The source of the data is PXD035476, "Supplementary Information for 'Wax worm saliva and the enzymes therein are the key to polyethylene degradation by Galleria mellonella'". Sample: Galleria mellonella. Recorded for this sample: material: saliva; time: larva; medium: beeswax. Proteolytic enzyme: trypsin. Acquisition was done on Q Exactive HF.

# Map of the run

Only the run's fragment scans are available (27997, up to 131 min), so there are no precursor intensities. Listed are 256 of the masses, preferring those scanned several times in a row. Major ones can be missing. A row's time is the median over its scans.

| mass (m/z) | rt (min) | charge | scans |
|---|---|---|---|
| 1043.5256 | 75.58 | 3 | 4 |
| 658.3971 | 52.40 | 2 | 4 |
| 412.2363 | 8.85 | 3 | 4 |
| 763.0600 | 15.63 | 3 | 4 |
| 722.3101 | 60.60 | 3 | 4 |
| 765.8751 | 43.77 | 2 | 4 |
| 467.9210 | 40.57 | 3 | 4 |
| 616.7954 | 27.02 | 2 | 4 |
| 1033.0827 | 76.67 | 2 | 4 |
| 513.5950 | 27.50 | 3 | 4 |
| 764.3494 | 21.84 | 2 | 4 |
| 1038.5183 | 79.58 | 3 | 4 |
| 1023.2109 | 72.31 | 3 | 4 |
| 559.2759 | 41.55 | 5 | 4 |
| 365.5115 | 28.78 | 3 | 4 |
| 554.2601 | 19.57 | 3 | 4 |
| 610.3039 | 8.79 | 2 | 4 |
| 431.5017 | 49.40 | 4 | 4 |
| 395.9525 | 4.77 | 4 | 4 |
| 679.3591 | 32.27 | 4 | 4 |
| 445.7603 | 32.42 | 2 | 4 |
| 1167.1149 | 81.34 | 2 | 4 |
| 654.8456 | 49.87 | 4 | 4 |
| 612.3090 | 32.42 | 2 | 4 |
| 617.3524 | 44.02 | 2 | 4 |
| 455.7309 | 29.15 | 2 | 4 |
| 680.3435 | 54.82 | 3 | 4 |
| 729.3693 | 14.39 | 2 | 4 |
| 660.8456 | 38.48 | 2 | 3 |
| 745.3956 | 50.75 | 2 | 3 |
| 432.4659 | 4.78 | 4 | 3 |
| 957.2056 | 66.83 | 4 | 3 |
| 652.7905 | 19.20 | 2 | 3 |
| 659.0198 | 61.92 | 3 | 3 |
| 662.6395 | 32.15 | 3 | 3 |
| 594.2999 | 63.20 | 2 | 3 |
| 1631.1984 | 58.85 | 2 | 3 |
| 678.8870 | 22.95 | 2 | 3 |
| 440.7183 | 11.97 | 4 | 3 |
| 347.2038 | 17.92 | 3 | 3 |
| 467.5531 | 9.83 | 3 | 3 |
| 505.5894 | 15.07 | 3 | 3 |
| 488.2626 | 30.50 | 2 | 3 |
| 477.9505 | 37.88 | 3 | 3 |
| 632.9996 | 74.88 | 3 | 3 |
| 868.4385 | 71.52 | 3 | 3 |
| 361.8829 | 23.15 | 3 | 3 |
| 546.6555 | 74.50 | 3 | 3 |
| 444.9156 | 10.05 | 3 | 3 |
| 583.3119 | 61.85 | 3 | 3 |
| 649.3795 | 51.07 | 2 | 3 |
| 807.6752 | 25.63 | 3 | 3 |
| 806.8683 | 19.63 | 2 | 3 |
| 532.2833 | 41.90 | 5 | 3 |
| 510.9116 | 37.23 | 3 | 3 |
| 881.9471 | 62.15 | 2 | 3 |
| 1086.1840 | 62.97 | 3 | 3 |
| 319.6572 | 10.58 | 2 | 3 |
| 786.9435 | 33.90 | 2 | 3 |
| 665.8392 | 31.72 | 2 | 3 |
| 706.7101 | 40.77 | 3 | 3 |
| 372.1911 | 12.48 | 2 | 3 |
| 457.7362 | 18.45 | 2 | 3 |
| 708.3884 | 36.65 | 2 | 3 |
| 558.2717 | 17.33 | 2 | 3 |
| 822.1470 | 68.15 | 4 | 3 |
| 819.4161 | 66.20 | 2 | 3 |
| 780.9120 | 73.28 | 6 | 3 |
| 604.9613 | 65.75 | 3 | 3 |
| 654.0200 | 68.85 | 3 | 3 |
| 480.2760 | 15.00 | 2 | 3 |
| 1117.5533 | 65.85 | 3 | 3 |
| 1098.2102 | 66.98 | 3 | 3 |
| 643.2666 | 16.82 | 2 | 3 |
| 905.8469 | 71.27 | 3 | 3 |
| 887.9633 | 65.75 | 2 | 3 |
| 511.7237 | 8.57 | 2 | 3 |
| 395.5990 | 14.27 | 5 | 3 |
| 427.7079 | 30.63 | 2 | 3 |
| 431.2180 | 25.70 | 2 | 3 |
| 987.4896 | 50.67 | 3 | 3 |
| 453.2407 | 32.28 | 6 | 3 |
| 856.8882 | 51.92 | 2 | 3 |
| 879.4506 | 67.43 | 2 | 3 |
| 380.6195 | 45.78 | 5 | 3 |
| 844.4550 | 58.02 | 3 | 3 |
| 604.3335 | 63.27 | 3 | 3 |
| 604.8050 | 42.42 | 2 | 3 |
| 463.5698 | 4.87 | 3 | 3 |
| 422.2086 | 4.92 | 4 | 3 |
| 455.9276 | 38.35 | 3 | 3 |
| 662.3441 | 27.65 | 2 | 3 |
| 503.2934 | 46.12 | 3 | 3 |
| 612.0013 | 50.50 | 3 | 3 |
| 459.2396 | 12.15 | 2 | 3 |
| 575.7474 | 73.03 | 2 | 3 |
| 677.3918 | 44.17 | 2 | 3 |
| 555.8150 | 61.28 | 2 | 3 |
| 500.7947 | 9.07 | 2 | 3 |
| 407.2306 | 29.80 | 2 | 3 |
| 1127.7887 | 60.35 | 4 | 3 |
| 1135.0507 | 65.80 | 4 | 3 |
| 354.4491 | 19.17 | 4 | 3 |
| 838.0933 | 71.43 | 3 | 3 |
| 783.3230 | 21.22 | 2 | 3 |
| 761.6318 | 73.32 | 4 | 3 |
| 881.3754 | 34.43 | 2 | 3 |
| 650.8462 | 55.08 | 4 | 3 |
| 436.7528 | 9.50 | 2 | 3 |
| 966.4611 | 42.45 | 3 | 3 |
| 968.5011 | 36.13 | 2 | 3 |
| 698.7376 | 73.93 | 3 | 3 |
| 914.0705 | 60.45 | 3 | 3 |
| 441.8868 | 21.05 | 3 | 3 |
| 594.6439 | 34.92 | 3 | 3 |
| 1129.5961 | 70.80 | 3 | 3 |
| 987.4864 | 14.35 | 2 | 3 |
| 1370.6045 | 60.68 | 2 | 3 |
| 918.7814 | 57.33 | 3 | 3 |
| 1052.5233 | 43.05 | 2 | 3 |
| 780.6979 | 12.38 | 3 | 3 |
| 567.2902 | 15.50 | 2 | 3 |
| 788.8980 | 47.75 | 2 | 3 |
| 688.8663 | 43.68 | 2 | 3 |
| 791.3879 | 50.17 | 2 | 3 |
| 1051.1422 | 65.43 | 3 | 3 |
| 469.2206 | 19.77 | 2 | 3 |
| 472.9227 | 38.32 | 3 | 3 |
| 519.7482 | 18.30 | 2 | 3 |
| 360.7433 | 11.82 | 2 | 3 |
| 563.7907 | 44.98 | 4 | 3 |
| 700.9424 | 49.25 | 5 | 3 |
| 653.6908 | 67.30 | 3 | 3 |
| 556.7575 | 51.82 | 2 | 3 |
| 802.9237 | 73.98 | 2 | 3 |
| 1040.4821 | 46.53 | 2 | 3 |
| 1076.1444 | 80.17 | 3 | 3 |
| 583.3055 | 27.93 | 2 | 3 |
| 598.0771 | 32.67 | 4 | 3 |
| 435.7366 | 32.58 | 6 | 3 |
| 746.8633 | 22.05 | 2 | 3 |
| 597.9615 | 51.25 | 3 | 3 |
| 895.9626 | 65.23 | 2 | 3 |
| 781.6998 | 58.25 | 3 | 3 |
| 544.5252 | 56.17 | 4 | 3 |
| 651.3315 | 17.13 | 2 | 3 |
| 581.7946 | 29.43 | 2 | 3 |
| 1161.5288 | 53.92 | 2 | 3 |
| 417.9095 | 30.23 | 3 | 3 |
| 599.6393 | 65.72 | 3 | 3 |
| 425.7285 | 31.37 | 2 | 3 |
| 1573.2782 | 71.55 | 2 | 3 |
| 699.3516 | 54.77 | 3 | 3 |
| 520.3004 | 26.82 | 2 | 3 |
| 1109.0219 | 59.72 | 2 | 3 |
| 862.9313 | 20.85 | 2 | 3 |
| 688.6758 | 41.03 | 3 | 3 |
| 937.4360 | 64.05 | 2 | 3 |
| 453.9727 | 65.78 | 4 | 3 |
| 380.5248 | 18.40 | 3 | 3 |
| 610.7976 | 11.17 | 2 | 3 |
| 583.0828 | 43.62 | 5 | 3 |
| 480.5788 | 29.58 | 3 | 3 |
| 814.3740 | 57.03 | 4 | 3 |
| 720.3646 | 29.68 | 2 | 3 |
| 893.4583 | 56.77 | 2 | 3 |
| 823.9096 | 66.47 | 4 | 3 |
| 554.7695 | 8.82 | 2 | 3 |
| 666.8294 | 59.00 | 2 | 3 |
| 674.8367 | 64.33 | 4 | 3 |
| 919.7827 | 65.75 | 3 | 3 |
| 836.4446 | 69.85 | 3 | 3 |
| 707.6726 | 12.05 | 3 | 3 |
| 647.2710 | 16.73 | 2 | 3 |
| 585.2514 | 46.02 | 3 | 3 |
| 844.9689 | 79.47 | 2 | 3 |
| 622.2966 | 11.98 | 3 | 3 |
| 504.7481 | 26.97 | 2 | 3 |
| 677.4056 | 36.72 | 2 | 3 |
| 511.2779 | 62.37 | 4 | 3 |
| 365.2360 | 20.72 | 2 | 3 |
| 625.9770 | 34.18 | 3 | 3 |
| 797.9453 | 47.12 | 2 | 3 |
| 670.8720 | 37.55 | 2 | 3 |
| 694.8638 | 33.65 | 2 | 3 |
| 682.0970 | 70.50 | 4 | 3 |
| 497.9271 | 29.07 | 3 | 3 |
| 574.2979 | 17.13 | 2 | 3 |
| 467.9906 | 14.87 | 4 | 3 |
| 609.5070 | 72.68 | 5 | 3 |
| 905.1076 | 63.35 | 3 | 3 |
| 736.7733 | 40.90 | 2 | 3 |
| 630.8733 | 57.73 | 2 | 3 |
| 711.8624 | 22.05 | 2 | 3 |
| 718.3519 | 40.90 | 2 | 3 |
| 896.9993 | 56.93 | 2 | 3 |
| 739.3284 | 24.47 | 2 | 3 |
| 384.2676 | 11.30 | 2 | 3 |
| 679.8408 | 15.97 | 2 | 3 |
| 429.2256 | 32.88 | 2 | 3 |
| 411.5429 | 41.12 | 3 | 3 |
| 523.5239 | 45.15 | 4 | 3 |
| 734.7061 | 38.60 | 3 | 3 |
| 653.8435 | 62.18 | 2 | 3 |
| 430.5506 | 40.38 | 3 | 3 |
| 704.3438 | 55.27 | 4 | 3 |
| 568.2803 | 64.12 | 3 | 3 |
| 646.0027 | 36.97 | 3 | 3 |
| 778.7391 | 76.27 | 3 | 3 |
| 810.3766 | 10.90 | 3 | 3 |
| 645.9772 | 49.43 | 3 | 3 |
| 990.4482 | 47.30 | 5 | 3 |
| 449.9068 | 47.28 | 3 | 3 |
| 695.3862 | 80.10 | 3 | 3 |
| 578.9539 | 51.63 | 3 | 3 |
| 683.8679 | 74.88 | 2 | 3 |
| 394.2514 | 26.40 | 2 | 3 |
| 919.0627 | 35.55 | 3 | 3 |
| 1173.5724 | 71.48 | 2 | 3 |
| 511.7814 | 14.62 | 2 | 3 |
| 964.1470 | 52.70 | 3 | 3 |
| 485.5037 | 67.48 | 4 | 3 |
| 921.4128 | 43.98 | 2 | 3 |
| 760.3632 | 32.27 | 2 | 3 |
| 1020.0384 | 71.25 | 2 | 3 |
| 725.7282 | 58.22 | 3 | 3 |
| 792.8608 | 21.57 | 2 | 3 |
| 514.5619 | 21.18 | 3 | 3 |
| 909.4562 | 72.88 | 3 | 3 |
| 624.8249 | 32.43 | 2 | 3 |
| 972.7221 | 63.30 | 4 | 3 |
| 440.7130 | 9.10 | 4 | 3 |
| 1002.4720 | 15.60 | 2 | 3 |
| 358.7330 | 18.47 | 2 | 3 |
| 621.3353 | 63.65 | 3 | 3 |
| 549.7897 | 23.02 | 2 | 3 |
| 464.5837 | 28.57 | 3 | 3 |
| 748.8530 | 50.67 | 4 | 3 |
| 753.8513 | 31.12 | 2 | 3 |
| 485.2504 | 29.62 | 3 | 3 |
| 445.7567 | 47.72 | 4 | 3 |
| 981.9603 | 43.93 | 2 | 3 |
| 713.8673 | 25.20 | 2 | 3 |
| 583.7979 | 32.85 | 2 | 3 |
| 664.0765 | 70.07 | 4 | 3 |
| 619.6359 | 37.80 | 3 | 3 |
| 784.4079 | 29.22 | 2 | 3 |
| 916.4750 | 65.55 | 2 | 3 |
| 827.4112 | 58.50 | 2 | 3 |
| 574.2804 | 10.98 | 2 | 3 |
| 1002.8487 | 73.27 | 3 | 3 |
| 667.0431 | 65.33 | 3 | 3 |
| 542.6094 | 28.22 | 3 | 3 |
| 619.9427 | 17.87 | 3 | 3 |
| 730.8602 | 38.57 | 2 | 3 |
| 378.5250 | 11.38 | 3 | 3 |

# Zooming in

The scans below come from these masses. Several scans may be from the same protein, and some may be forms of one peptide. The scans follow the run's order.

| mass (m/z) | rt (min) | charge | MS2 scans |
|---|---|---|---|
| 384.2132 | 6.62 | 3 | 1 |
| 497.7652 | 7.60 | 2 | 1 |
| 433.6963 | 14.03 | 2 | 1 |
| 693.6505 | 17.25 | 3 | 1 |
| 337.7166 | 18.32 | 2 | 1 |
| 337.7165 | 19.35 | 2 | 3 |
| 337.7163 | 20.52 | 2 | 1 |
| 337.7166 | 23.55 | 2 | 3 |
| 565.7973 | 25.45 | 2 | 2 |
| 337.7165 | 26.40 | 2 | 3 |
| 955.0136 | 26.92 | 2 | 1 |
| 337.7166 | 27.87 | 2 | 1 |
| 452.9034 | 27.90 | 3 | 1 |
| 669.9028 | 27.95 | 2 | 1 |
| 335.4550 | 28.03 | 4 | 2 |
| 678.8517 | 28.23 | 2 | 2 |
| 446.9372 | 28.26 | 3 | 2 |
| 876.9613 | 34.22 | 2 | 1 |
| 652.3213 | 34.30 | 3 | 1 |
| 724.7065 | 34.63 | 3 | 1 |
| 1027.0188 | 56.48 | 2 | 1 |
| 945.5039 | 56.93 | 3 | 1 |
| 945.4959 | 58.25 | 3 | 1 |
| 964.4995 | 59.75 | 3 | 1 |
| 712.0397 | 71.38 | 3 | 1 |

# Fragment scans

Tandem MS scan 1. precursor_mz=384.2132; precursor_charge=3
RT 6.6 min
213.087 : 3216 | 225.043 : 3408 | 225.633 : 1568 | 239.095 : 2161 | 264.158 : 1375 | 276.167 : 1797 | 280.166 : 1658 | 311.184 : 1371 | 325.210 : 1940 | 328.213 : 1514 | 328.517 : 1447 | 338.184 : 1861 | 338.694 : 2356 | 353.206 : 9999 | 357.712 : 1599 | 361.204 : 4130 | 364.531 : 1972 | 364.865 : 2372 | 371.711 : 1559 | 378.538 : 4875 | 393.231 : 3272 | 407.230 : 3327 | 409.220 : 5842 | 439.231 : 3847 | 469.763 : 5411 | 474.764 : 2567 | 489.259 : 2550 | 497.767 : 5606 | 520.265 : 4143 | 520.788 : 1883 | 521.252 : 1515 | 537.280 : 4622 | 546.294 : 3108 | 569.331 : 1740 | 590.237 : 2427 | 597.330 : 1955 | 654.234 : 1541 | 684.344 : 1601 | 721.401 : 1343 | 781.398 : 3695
Suggested sequence: RGRPFQAYR [secure]
Annotated peaks:
225.633  b4-NH3++
311.184  int(GRP)
338.184  y2+
353.206  b3-NH3+
371.711  b6++
378.538  precursor-NH3+++
407.230  b7++
409.220  y3+
497.767  y8++
537.280  y4+
597.330  b5-NH3+
684.344  y5+
781.398  y6+

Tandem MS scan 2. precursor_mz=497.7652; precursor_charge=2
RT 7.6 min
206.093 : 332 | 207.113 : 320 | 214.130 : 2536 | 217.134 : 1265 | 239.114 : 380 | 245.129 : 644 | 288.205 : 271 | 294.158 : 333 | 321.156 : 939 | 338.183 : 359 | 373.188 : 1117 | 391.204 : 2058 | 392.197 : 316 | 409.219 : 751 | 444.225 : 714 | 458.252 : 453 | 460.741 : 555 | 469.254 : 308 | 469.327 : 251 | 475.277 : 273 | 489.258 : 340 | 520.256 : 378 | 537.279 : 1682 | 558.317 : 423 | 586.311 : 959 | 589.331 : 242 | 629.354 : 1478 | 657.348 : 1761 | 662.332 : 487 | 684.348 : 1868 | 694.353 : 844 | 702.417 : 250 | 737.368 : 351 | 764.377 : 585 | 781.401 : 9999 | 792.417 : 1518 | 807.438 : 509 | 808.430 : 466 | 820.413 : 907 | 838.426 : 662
Compared with scan 1, the neutral mass is about 156.10 Da lighter. The peaks in common include scan 1's y2+, y3+, y4+, y5+ and y6+.
Suggested sequence: GRPFQAYR [secure]
Annotated peaks:
214.130  b2+
217.134  int(PF-CO)
245.129  int(PF)
294.158  b3-NH3+
321.156  y2-NH3+
338.183  y2+
373.188  int(PFQ)
391.204  y6++
392.197  y3-NH3+
409.219  y3+
444.225  int(PFQA)
458.252  b4+
460.741  y7-NH3++
469.254  y7++
520.256  y4-NH3+
537.279  y4+
558.317  a5+
586.311  b5+
629.354  a6+
657.348  b6+
684.348  y5+
764.377  y6-NH3+
781.401  y6+
792.417  a7+
820.413  b7+

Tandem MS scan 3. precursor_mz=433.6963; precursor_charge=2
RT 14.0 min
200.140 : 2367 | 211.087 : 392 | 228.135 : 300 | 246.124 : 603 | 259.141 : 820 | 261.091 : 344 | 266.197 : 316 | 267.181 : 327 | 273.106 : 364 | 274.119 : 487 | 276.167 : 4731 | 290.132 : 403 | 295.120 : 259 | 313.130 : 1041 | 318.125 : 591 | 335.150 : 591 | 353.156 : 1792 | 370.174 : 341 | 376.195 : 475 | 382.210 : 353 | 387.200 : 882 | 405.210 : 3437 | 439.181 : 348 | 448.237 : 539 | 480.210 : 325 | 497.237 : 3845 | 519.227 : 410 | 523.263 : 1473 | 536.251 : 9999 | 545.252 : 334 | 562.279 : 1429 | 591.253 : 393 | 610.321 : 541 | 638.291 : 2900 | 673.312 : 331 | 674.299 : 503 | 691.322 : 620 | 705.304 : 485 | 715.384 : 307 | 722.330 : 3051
Suggested sequence: GSWMETR [secure]
Annotated peaks:
246.124  int(SW-CO)
259.141  y2-NH3+
261.091  int(ME)
274.119  int(SW)
276.167  y2+
290.132  int(WM-CO)
313.130  b3-H2O+
318.125  int(WM)
353.156  y5-NH3++
387.200  y3-H2O+
405.210  y3+
519.227  y4-NH3+
536.251  y4+
705.304  y5-NH3+
722.330  y5+

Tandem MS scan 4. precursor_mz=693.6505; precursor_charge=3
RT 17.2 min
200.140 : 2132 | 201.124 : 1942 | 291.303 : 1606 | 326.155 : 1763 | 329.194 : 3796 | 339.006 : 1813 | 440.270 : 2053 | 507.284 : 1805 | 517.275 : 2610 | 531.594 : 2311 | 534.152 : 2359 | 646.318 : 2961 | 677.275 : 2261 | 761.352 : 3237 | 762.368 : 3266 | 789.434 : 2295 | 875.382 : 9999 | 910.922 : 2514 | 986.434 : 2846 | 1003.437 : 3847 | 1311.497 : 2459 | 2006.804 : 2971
Suggested sequence: VENADTSTGSLQNDESTGPR as its M+1 isotope [probable]
Annotated peaks:
201.124  a2+
329.194  y3+
517.275  y5+
646.318  y6+
761.352  y7+
875.382  b9+
986.434  y9-NH3+
1003.437  y9+

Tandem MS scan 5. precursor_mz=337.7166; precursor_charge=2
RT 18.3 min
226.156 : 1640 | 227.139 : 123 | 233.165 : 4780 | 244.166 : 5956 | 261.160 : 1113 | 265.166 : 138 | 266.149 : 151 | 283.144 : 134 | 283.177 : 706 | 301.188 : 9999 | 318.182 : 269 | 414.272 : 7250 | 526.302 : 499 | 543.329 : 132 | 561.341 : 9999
Suggested sequence: unknown

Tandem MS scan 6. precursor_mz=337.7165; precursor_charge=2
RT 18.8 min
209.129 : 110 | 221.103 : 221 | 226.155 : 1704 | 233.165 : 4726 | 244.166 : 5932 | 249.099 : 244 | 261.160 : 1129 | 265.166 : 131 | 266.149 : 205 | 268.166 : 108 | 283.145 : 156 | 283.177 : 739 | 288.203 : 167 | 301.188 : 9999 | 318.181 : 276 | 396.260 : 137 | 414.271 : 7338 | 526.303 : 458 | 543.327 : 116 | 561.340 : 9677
Suggested sequence: unidentified

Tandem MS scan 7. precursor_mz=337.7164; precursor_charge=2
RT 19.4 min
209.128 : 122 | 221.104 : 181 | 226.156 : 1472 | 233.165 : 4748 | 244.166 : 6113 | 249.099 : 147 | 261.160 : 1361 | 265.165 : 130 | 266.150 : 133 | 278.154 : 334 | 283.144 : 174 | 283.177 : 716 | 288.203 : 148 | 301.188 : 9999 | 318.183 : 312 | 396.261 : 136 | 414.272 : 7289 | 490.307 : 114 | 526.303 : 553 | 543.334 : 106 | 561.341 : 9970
Suggested sequence: unknown

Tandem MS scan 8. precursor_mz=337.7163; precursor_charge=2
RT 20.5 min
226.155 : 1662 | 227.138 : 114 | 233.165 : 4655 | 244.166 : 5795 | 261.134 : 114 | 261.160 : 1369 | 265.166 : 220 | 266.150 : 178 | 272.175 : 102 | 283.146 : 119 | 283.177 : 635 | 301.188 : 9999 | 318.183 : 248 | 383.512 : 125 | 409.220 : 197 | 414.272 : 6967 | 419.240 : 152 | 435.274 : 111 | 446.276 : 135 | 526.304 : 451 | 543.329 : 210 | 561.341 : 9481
Suggested sequence: no reliable match

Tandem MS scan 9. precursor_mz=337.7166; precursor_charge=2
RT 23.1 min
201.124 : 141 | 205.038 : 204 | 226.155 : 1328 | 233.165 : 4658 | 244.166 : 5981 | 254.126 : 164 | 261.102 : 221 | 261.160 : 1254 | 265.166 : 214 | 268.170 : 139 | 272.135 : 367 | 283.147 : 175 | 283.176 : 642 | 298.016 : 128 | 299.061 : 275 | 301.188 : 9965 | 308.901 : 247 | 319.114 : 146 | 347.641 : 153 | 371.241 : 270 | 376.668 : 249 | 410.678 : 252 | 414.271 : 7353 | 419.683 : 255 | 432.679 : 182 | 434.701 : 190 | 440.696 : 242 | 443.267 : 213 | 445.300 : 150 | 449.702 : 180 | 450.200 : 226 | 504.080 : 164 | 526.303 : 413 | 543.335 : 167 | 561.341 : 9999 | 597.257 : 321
Suggested sequence: no confident match

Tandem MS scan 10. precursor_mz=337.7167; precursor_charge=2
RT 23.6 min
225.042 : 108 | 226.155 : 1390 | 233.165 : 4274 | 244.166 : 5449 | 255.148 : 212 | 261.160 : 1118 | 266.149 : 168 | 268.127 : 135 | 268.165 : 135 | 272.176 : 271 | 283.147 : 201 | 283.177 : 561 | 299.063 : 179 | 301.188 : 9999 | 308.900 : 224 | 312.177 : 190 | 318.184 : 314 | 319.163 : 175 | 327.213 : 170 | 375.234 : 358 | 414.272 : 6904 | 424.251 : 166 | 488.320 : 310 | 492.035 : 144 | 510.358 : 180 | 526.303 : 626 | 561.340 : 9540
Suggested sequence: unassigned

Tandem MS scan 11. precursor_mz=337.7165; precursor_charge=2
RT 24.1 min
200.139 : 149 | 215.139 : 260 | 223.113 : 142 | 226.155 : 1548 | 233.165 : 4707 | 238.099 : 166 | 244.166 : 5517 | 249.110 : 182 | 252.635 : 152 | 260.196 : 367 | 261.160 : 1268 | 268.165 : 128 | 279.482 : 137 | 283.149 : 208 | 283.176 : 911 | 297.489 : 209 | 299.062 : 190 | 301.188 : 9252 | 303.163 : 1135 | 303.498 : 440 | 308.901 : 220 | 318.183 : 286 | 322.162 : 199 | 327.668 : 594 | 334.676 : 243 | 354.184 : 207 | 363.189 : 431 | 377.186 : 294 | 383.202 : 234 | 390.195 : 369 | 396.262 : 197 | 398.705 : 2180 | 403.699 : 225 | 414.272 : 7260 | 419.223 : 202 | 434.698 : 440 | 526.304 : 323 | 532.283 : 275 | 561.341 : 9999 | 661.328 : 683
Suggested sequence: no confident match

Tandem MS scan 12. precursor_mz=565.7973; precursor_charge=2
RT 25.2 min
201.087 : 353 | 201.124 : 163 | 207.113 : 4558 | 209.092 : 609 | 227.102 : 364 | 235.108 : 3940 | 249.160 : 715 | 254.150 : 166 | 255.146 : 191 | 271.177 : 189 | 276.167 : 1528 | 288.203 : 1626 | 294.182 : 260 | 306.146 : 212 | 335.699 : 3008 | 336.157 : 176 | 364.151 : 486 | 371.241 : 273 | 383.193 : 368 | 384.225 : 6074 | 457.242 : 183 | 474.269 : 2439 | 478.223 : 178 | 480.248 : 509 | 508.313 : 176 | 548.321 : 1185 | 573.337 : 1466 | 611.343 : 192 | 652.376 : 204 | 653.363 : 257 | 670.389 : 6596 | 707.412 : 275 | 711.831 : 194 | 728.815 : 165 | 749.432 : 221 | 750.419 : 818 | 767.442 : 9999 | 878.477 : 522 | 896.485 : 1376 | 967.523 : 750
Suggested sequence: YAEPPVGELR [secure]
Annotated peaks:
201.087  int(AE)
207.113  a2+
209.092  int(EP-H2O)
227.102  int(EP)
235.108  b2+
254.150  int(PVG)
271.177  y2-NH3+
288.203  y2+
294.182  int(PPV)
335.699  y6++
336.157  a3+
364.151  b3+
383.193  int(PVGE)
384.225  y7++
457.242  y4-NH3+
474.269  y4+
480.248  int(PPVGE)
573.337  y5+
652.376  y6-H2O+
653.363  y6-NH3+
670.389  y6+
749.432  y7-H2O+
750.419  y7-NH3+
767.442  y7+
878.477  y8-H2O+
896.485  y8+
967.523  y9+

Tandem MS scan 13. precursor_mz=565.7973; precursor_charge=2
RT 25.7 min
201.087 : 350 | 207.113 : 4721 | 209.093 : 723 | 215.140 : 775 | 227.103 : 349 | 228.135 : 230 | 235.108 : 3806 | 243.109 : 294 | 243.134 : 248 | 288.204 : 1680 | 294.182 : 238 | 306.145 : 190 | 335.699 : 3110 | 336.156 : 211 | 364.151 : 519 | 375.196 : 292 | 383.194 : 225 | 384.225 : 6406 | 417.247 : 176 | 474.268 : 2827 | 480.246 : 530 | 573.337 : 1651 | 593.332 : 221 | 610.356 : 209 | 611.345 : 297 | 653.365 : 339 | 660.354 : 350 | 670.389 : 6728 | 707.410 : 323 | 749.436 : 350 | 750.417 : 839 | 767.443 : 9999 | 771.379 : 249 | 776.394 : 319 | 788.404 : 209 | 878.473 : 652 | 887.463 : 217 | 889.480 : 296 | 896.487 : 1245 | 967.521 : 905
Same precursor as scan 12. Recurring here: that scan's y4+, y5+, y6+, y6++, y7+, y7++, y8+ and y9+.
Suggested sequence: YAEPPVGELR [secure]
Annotated peaks:
201.087  int(AE)
207.113  a2+
209.093  int(EP-H2O)
215.140  int(EL-CO)
227.103  int(EP)
235.108  b2+
243.134  int(EL)
288.204  y2+
294.182  int(PPV)
335.699  y6++
336.156  a3+
364.151  b3+
383.194  int(PVGE)
384.225  y7++
417.247  y3+
474.268  y4+
480.246  int(PPVGE)
573.337  y5+
593.332  int(PPVGEL)
653.365  y6-NH3+
670.389  y6+
749.436  y7-H2O+
750.417  y7-NH3+
767.443  y7+
878.473  y8-H2O+
896.487  y8+
967.521  y9+

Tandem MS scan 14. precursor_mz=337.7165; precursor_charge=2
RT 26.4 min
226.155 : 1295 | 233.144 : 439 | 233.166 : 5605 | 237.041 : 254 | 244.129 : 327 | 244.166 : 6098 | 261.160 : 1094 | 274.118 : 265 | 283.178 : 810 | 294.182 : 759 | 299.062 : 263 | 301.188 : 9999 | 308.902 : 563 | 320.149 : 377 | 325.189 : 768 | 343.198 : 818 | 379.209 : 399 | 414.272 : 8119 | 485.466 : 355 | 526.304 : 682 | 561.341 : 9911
Suggested sequence: unknown

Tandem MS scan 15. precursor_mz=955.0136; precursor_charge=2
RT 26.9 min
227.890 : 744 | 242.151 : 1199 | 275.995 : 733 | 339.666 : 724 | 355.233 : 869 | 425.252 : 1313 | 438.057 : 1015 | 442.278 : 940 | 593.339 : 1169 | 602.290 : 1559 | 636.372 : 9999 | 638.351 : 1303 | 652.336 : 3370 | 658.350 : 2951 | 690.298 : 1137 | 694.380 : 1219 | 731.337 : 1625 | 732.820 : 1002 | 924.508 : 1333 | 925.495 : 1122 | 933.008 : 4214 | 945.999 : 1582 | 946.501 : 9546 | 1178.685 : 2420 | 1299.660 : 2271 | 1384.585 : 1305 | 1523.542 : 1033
Suggested sequence: RQSTEEGPLTVTPAGPIR [uncertain]
Annotated peaks:
425.252  y4-NH3+
442.278  y4+
593.339  y6-NH3+
602.290  b5+
694.380  y7-NH3+
731.337  b6+
945.999  precursor-H2O++
946.501  precursor-NH3++
1178.685  y12+
1299.660  b12+

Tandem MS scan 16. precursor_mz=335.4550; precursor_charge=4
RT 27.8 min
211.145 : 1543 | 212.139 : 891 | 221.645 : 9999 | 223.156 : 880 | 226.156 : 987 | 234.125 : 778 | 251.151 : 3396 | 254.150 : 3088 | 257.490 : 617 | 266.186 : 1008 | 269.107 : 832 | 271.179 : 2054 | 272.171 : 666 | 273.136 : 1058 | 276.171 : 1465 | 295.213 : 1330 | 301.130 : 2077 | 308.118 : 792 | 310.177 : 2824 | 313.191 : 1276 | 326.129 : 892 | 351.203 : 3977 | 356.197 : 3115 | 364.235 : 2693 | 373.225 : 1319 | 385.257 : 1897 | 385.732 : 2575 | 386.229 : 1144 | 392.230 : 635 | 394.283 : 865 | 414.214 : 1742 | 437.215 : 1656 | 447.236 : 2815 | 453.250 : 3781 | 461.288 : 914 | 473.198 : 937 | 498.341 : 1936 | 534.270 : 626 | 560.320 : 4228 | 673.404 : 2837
Suggested sequence: FKPPVPILHYK [secure]
Annotated peaks:
257.490  y6+++
276.171  b2+
310.177  y2+
356.197  b3-NH3+
364.235  int(ILH)
373.225  b3+
385.732  y6++
414.214  int(LHY)
447.236  y3+
453.250  b4-NH3+
461.288  int(PILH)
560.320  y4+
673.404  y5+

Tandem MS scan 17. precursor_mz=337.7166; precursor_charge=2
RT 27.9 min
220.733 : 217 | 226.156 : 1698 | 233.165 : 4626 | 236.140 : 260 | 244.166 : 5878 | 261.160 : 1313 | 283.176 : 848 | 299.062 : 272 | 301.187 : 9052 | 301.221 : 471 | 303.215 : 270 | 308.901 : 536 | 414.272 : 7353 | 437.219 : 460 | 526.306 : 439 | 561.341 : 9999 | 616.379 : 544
Suggested sequence: unidentified

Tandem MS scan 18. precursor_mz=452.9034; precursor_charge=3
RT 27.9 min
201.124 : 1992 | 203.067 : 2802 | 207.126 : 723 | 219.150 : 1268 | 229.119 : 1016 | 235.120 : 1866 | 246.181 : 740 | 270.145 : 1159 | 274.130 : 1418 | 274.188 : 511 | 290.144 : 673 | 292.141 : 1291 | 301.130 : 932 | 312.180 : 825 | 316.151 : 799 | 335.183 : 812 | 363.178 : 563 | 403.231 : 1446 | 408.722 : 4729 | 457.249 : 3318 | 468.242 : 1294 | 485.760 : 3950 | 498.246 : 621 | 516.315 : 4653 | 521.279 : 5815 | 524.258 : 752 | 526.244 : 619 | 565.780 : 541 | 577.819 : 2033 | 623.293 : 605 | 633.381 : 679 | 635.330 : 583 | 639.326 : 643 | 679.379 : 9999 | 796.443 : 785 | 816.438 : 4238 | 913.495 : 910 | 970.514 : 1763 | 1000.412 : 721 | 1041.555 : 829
Suggested sequence: SDLAGPHYLLDR [secure]
Annotated peaks:
201.124  int(DL-CO)
203.067  b2+
207.126  int(PH-CO)
229.119  int(DL)
235.120  int(PH)
290.144  y2+
292.141  int(GPH)
301.130  int(HY)
316.151  b3+
363.178  int(AGPH)
403.231  y3+
408.722  y6++
457.249  y7++
485.760  y8++
516.315  y4+
521.279  y9++
577.819  y10++
635.330  y11++
679.379  y5+
816.438  y6+
913.495  y7+
970.514  y8+
1041.555  y9+

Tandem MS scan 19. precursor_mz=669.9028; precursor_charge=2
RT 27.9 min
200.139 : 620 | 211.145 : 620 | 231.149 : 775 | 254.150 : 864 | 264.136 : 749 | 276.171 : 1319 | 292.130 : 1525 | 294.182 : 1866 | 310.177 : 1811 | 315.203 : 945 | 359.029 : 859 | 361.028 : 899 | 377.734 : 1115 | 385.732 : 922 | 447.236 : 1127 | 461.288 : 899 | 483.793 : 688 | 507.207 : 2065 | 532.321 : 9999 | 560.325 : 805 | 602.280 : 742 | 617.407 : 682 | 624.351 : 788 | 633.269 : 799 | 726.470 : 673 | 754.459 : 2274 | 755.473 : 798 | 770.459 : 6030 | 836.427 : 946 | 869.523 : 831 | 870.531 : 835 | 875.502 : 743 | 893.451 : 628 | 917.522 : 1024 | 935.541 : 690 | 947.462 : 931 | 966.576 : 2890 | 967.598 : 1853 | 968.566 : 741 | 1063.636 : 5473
Same neutral mass as scan 16, in a different charge state and at about the same time. Recurring here: that scan's b2+, y2+, y3+, y4+ and y6++.
Suggested sequence: FKPPVPILHYK [secure]
Annotated peaks:
211.145  int(PI)
276.171  b2+
294.182  int(PPV)
310.177  y2+
385.732  y6++
447.236  y3+
461.288  int(PILH)
483.793  y8++
532.321  y9++
560.325  y4+
617.407  int(PPVPIL)
624.351  int(PILHY)
770.459  y6+
869.523  y7+
870.531  y7+ isotope
966.576  y8+
1063.636  y9+

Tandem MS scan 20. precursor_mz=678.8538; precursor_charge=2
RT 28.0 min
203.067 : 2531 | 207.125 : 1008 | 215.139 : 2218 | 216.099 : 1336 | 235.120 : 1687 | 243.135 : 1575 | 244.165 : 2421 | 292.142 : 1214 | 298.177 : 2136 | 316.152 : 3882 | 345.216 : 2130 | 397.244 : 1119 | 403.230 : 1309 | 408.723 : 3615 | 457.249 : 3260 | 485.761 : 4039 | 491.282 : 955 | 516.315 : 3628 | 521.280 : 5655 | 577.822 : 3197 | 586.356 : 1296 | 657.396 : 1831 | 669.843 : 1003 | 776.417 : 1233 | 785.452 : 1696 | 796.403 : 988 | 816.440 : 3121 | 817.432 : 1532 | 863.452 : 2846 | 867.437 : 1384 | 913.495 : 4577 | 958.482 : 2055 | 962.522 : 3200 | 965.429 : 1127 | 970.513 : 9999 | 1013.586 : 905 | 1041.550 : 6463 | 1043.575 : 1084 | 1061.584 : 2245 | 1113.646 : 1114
Same neutral mass as scan 18, at another charge and at about the same time. Shared peaks include that scan's y6++, y7+, y7++, y8+, y8++, y9+, y9++ and y10++.
Suggested sequence: SDLAGPHYLLDR [secure]
Annotated peaks:
203.067  b2+
207.125  int(PH-CO)
235.120  int(PH)
292.142  int(GPH)
316.152  b3+
403.230  y3+
408.723  y6++
457.249  y7++
485.761  y8++
516.315  y4+
521.280  y9++
577.822  y10++
669.843  precursor-H2O++
816.440  y6+
913.495  y7+
970.513  y8+
1041.550  y9+
Likely interfering peptide: LETNLQAAGITPK/2 at m/z 678.38, with b2+ 243.135, y2+ 244.165, y3+ 345.216, y6+ 586.356, y7+ 657.396, y8+ 785.452

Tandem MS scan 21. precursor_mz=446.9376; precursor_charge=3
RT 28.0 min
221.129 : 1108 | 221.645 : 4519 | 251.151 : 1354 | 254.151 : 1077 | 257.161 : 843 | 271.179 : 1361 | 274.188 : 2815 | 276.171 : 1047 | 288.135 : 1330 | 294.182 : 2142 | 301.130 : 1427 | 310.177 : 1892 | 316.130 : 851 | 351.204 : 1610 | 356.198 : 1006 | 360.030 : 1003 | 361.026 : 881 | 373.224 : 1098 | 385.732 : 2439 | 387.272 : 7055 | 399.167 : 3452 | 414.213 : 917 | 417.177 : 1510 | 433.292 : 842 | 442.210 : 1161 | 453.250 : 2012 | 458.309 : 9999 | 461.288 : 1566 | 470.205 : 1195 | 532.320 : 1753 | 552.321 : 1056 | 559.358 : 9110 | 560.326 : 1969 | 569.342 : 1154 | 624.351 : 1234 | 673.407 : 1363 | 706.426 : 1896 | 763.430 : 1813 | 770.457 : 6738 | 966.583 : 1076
The same neutral mass as scan 19, at another charge and at about the same time. The peaks in common include that scan's b2+, y2+, y4+, y6+, y6++, y8+ and y9++.
Suggested sequence: FKPPVPILHYK [secure]
Annotated peaks:
276.171  b2+
294.182  int(PPV)
310.177  y2+
356.198  b3-NH3+
373.224  b3+
385.732  y6++
414.213  int(LHY)
453.250  b4-NH3+
461.288  int(PILH)
532.320  y9++
552.321  b5-NH3+
560.326  y4+
569.342  b5+
624.351  int(PILHY)
673.407  y5+
770.457  y6+
966.583  y8+

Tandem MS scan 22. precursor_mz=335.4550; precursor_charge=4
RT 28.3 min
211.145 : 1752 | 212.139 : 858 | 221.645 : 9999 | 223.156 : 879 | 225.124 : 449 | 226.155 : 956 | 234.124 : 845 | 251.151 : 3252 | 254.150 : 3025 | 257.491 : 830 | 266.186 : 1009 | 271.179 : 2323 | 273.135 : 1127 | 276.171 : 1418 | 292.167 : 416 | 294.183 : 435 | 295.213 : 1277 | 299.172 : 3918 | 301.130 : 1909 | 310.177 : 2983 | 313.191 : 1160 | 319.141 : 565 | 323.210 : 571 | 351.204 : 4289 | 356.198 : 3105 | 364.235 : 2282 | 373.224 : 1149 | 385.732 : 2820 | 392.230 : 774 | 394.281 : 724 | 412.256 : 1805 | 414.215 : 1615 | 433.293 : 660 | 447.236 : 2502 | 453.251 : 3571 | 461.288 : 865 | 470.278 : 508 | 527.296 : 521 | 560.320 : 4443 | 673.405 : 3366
The same precursor as scan 16. Shared peaks include scan 16's b2+, b3+, y2+, y3+, y4+, y5+, y6++ and y6+++.
Suggested sequence: FKPPVPILHYK [secure]
Annotated peaks:
257.491  y6+++
276.171  b2+
292.167  y2-H2O+
294.183  int(PPV)
310.177  y2+
323.210  int(KPP)
356.198  b3-NH3+
364.235  int(ILH)
373.224  b3+
385.732  y6++
414.215  int(LHY)
447.236  y3+
453.251  b4-NH3+
461.288  int(PILH)
470.278  b4+
527.296  int(ILHY)
560.320  y4+
673.405  y5+

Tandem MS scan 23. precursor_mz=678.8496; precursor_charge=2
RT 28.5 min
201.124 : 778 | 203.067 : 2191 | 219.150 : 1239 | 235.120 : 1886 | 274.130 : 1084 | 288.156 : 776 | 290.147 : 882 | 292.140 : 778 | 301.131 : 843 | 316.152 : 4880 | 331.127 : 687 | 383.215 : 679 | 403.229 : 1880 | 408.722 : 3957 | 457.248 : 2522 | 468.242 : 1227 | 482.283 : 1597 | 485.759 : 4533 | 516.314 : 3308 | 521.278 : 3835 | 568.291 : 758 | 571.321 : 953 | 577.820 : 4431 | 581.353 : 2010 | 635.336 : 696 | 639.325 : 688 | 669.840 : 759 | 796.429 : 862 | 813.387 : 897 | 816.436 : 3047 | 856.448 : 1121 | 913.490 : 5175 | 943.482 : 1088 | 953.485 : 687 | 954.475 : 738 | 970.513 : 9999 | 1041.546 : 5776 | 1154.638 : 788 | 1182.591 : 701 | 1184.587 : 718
Same neutral mass as scan 18, in a different charge state. Recurring here: scan 18's y7+, y7++, y8+, y8++, y9+, y9++, y10++ and y11++.
Suggested sequence: SDLAGPHYLLDR [secure]
Annotated peaks:
203.067  b2+
235.120  int(PH)
288.156  a3+
290.147  y2+
292.140  int(GPH)
301.131  int(HY)
316.152  b3+
403.229  y3+
408.722  y6++
457.248  y7++
485.759  y8++
516.314  y4+
521.278  y9++
577.820  y10++
635.336  y11++
669.840  precursor-H2O++
816.436  y6+
913.490  y7+
953.485  y8-NH3+
954.475  b9+
970.513  y8+
1041.546  y9+
1154.638  y10+
1182.591  b11+

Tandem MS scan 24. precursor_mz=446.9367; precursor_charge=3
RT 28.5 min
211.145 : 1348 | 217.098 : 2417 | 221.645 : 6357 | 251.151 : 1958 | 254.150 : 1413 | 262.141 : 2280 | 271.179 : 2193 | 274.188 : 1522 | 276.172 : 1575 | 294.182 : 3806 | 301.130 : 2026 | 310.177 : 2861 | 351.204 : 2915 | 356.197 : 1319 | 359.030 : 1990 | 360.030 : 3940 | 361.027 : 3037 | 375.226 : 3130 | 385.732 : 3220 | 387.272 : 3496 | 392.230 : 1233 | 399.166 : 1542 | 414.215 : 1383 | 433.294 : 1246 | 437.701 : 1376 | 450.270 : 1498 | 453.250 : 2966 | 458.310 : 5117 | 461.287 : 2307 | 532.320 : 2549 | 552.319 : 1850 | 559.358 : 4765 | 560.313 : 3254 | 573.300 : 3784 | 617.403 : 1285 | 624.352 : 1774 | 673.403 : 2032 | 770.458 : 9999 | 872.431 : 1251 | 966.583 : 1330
Same neutral mass as scan 16, in a different charge state. The peaks in common include that scan's b2+, y2+, y5+ and y6++.
Suggested sequence: FKPPVPILHYK [secure]
Annotated peaks:
276.172  b2+
294.182  int(PPV)
310.177  y2+
356.197  b3-NH3+
385.732  y6++
414.215  int(LHY)
453.250  b4-NH3+
461.287  int(PILH)
532.320  y9++
552.319  b5-NH3+
617.403  int(PPVPIL)
624.352  int(PILHY)
673.403  y5+
770.458  y6+
966.583  y8+

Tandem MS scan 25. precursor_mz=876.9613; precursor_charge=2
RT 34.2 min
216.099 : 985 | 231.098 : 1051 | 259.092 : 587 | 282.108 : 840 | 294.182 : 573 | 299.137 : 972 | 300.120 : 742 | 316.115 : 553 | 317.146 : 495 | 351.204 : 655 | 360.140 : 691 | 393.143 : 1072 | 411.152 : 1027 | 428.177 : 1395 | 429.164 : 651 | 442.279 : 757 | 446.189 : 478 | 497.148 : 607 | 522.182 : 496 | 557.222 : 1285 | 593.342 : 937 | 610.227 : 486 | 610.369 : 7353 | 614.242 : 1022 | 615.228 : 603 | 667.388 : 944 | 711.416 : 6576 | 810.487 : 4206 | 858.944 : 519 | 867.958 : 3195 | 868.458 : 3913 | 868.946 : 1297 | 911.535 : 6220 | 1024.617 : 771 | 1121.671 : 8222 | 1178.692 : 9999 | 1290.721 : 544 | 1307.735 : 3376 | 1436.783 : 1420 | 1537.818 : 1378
Suggested sequence: QSTEEGPLTVTPAGPIR [secure]
Annotated peaks:
216.099  b2+
231.098  int(TE)
259.092  int(EE)
299.137  b3-H2O+
300.120  b3-NH3+
316.115  int(EEG)
317.146  b3+
360.140  int(TEE)
428.177  b4-H2O+
429.164  b4-NH3+
442.279  y4+
446.189  b4+
557.222  b5-H2O+
593.342  y6-NH3+
610.369  y6+
614.242  b6-H2O+
615.228  b6-NH3+
711.416  y7+
810.487  y8+
867.958  precursor-H2O++
868.458  precursor-H2O++ isotope
911.535  y9+
1024.617  y10+
1121.671  y11+
1178.692  y12+
1307.735  y13+
1436.783  y14+
1537.818  y15+

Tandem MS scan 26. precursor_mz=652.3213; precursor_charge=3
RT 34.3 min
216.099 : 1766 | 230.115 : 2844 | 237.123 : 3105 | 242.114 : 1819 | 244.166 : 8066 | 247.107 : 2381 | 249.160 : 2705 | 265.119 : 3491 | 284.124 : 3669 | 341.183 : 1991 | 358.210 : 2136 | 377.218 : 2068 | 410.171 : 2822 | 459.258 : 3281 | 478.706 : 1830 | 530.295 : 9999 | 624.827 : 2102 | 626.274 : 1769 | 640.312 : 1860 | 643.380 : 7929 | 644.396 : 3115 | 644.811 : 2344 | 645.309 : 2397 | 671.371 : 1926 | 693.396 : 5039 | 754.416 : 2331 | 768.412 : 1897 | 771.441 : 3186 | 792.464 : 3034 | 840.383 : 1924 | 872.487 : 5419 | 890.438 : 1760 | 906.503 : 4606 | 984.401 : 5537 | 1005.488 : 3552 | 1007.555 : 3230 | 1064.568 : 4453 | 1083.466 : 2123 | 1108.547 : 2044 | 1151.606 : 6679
Suggested sequence: GTLC[Carbamidomethyl]GHN[Deamidated]GWVTQIATNPK [probable]
Annotated peaks:
216.099  int(TN)
230.115  int(TQ)
244.166  y2+
341.183  y3-NH3+
358.210  y3+
377.218  y7-H2O++
459.258  y4+
530.295  y5+
626.274  b6+
643.380  y6+
754.416  y7-NH3+
771.441  y7+
872.487  y8+
890.438  y16-NH3++
984.401  b9+
1083.466  b10+

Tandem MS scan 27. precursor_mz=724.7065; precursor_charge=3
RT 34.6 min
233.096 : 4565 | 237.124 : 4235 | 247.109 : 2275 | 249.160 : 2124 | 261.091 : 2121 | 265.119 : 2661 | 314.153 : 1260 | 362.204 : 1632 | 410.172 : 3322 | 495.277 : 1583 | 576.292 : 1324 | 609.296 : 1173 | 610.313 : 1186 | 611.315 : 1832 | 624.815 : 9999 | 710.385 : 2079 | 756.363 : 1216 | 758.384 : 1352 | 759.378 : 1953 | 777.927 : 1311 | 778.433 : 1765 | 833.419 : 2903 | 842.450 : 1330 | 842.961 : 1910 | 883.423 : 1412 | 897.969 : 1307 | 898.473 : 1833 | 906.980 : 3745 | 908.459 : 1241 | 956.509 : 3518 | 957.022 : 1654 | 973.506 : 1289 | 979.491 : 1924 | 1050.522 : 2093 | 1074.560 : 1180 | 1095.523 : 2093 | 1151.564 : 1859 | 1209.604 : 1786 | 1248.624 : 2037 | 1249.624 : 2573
Suggested sequence: EMVEELRPEIINQTQTNK [probable]
Annotated peaks:
233.096  a2+
237.124  y4-NH3++
261.091  b2+
362.204  y3+
777.927  y13++
778.433  y13++ isotope
833.419  y7+
842.450  y14++
897.969  y15-H2O++
898.473  y15-NH3++
906.980  y15++
956.509  y16++
1095.523  b9-H2O+
1209.604  b10-NH3+

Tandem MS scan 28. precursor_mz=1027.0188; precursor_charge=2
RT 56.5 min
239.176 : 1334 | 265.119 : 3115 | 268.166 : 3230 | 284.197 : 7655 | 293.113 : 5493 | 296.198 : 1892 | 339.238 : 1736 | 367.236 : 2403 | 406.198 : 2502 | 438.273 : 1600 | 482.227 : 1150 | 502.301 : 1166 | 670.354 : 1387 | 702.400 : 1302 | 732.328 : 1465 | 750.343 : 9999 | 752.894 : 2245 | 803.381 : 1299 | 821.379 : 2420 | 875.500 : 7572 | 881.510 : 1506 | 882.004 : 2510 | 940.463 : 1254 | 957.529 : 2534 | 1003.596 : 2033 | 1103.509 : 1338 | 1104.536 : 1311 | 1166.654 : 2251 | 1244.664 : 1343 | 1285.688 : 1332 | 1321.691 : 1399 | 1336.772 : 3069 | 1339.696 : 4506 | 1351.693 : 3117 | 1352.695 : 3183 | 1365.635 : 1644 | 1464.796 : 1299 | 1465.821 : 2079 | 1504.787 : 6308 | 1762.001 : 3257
Suggested sequence: no confident match

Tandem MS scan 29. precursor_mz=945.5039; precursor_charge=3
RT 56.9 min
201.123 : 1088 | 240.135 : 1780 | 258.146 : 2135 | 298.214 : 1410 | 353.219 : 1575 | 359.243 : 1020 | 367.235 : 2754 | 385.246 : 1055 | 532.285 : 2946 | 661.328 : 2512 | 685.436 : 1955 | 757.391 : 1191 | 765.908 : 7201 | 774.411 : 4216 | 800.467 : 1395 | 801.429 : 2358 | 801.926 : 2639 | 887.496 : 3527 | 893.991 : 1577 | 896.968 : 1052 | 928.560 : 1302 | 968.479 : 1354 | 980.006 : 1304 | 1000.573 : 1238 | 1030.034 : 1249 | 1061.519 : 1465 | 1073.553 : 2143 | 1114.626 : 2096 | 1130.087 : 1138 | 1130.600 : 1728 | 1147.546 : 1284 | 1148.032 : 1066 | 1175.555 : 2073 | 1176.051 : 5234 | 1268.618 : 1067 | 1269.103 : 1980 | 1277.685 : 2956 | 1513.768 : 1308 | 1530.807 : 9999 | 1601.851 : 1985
Suggested sequence: LGSLGFLSTGDALAPGNNGYKDQVVALR as its M+1 isotope [probable]
Annotated peaks:
201.123  int(SL)
240.135  b3-H2O+
258.146  b3+
353.219  b4-H2O+
359.243  y3+
685.436  y6+
757.391  y14-NH3++
765.908  y14++
800.467  y7+
801.429  y15++
801.926  y15++ isotope
928.560  y8+
1030.034  y20++
1073.553  y21++
1130.087  y22++
1513.768  y14-NH3+
1530.807  y14+
1601.851  y15+

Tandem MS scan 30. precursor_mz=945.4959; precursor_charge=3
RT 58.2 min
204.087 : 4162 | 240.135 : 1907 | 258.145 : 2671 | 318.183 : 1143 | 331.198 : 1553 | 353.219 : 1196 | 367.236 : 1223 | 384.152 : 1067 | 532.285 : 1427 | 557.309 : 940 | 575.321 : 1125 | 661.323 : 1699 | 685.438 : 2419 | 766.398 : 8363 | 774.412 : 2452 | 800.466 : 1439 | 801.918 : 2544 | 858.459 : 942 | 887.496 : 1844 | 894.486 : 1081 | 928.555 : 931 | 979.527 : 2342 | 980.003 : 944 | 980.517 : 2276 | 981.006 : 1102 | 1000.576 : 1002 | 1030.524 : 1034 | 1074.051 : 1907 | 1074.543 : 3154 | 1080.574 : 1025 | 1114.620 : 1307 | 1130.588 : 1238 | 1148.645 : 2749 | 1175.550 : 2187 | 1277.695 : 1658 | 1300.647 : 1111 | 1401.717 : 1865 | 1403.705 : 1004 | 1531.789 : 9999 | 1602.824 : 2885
Suggested sequence: LGSLGFLSTGDALAPGNN[Deamidated]GYKDQVVALR [favoured]; or LGSLGFLSTGDALAPGN[Deamidated]NGYKDQVVALR [outside chance]
Localization is not certain.
Annotated peaks (best match):
240.135  b3-H2O+
258.145  b3+
318.183  int(LGF)
353.219  b4-H2O+
384.152  int(PGNN[Deamidated])
557.309  b6-H2O+
575.321  b6+
685.438  y6+
766.398  y14++
800.466  y7+
801.918  y15++
858.459  y16++
928.555  y8+
980.003  y19++
1030.524  y20++
1074.051  y21++
1074.543  y21++ isotope
1130.588  y22++
1148.645  y10+
1531.789  y14+
1602.824  y15+

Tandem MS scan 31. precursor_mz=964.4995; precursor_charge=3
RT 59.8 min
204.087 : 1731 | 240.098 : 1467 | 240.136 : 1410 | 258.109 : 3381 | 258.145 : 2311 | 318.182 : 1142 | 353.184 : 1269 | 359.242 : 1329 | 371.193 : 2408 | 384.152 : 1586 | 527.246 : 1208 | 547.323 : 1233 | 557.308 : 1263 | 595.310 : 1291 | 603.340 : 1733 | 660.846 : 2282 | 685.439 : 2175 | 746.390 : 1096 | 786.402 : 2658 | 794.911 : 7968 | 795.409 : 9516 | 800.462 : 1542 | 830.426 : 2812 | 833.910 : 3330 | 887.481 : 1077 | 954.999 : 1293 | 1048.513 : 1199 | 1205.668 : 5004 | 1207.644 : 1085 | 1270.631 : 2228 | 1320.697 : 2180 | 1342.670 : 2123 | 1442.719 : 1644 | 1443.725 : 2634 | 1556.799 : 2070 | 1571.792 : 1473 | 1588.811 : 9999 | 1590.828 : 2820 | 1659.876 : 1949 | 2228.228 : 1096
Suggested sequence: LGSLGFLSTGDALAPGNNGYK[Carboxymethyl]DQVVALR [outside chance]
Annotated peaks:
240.136  b3-H2O+
258.145  b3+
318.182  int(LGF)
359.242  y3+
371.193  int(DALA)
557.308  b6-H2O+
595.310  y10-NH3++
660.846  y11++
685.439  y6+
746.390  y13++
786.402  y14-NH3++
794.911  y14++
795.409  y14++ isotope
800.462  y7+
830.426  y15++
1320.697  y11+
1571.792  b17+
1588.811  y14+
1659.876  y15+

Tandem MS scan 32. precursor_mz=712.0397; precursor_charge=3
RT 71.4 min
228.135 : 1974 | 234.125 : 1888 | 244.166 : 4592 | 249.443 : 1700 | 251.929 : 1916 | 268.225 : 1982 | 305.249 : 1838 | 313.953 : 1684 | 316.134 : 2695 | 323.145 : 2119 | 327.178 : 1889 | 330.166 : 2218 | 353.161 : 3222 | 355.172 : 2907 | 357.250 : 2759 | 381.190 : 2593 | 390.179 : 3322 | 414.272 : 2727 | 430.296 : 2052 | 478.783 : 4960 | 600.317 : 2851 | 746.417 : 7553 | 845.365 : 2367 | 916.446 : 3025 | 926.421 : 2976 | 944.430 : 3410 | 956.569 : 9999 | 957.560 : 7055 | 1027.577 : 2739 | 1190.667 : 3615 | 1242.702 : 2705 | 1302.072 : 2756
Suggested sequence: TLDAEWEVYAPINFQLPK [probable]
Annotated peaks:
228.135  int(IN)
244.166  y2+
330.166  b3+
357.250  y3+
390.179  int(NFQ)
478.783  y8++
600.317  int(PINFQ)
746.417  y6+
845.365  b7+
916.446  a8+
926.421  b8-H2O+
944.430  b8+
956.569  y8+
1027.577  y9+
1190.667  y10+

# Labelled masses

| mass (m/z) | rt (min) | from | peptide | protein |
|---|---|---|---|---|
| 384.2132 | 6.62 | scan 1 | RGRPFQAYR | Carboxylic ester hydrolase (A0ABM3MDG1) |
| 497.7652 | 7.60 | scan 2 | GRPFQAYR | Carboxylic ester hydrolase (A0ABM3MDG1) |
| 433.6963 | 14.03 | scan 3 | GSWMETR | Carboxylic ester hydrolase (A0ABM3MDG1) |
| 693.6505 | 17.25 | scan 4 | VENADTSTGSLQNDESTGPR as its M+1 isotope | Carboxylic ester hydrolase (A0ABM3MDG1) |
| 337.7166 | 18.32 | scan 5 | unknown | - |
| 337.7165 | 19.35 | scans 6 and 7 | unknown | - |
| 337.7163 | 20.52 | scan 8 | unknown | - |
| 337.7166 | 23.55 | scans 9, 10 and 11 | unknown | - |
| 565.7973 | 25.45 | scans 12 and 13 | YAEPPVGELR | Carboxylic ester hydrolase (A0ABM3MDG1) |
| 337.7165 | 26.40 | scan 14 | unknown | - |
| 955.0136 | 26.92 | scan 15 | RQSTEEGPLTVTPAGPIR (uncertain) | Carboxylic ester hydrolase (A0ABM3MDG1), if the peptide is right |
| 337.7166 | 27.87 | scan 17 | unknown | - |
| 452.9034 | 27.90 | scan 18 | SDLAGPHYLLDR | Carboxylic ester hydrolase (A0ABM3MDG1) |
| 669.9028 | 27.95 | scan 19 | FKPPVPILHYK | Carboxylic ester hydrolase (A0ABM3MDG1) |
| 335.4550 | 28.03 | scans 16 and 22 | FKPPVPILHYK | Carboxylic ester hydrolase (A0ABM3MDG1) |
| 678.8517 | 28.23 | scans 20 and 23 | SDLAGPHYLLDR | Carboxylic ester hydrolase (A0ABM3MDG1) |
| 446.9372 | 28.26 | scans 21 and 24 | FKPPVPILHYK | Carboxylic ester hydrolase (A0ABM3MDG1) |
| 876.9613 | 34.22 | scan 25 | QSTEEGPLTVTPAGPIR | Carboxylic ester hydrolase (A0ABM3MDG1) |
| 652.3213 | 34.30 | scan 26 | GTLC[Carbamidomethyl]GHN[Deamidated]GWVTQIATNPK | NBPb |
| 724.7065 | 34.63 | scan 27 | EMVEELRPEIINQTQTNK | NBPb |
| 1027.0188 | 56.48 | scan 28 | unknown | - |
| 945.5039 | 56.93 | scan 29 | LGSLGFLSTGDALAPGNNGYKDQVVALR as its M+1 isotope | Carboxylic ester hydrolase (A0ABM3MDG1) |
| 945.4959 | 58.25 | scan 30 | LGSLGFLSTGDALAPGNN[Deamidated]GYKDQVVALR (site uncertain) | Carboxylic ester hydrolase (A0ABM3MDG1) |
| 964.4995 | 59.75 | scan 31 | LGSLGFLSTGDALAPGNNGYK[Carboxymethyl]DQVVALR (only a guess) | Carboxylic ester hydrolase (A0ABM3MDG1), if the peptide is right |
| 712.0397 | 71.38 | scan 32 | TLDAEWEVYAPINFQLPK | a variant or close relative of Carboxylic ester hydrolase (A0ABM3MDG1) |

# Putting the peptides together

- Scans 1, 2, 3, 4, 12, 13, 16, 18, 19, 20, 21, 22, 23, 24, 25, 29, 30 and 32: 10 peptides of Carboxylic ester hydrolase (LOC113509382, A0ABM3MDG1) or of its close relatives. Scans 15 and 31 may belong here too.
- Scans 26 and 27: 2 peptides of Small ribosomal subunit protein RACK1 (NBPb, A0A3G1T1C1). These scans cover residues 9-26 and 265-282 of its 319 residues.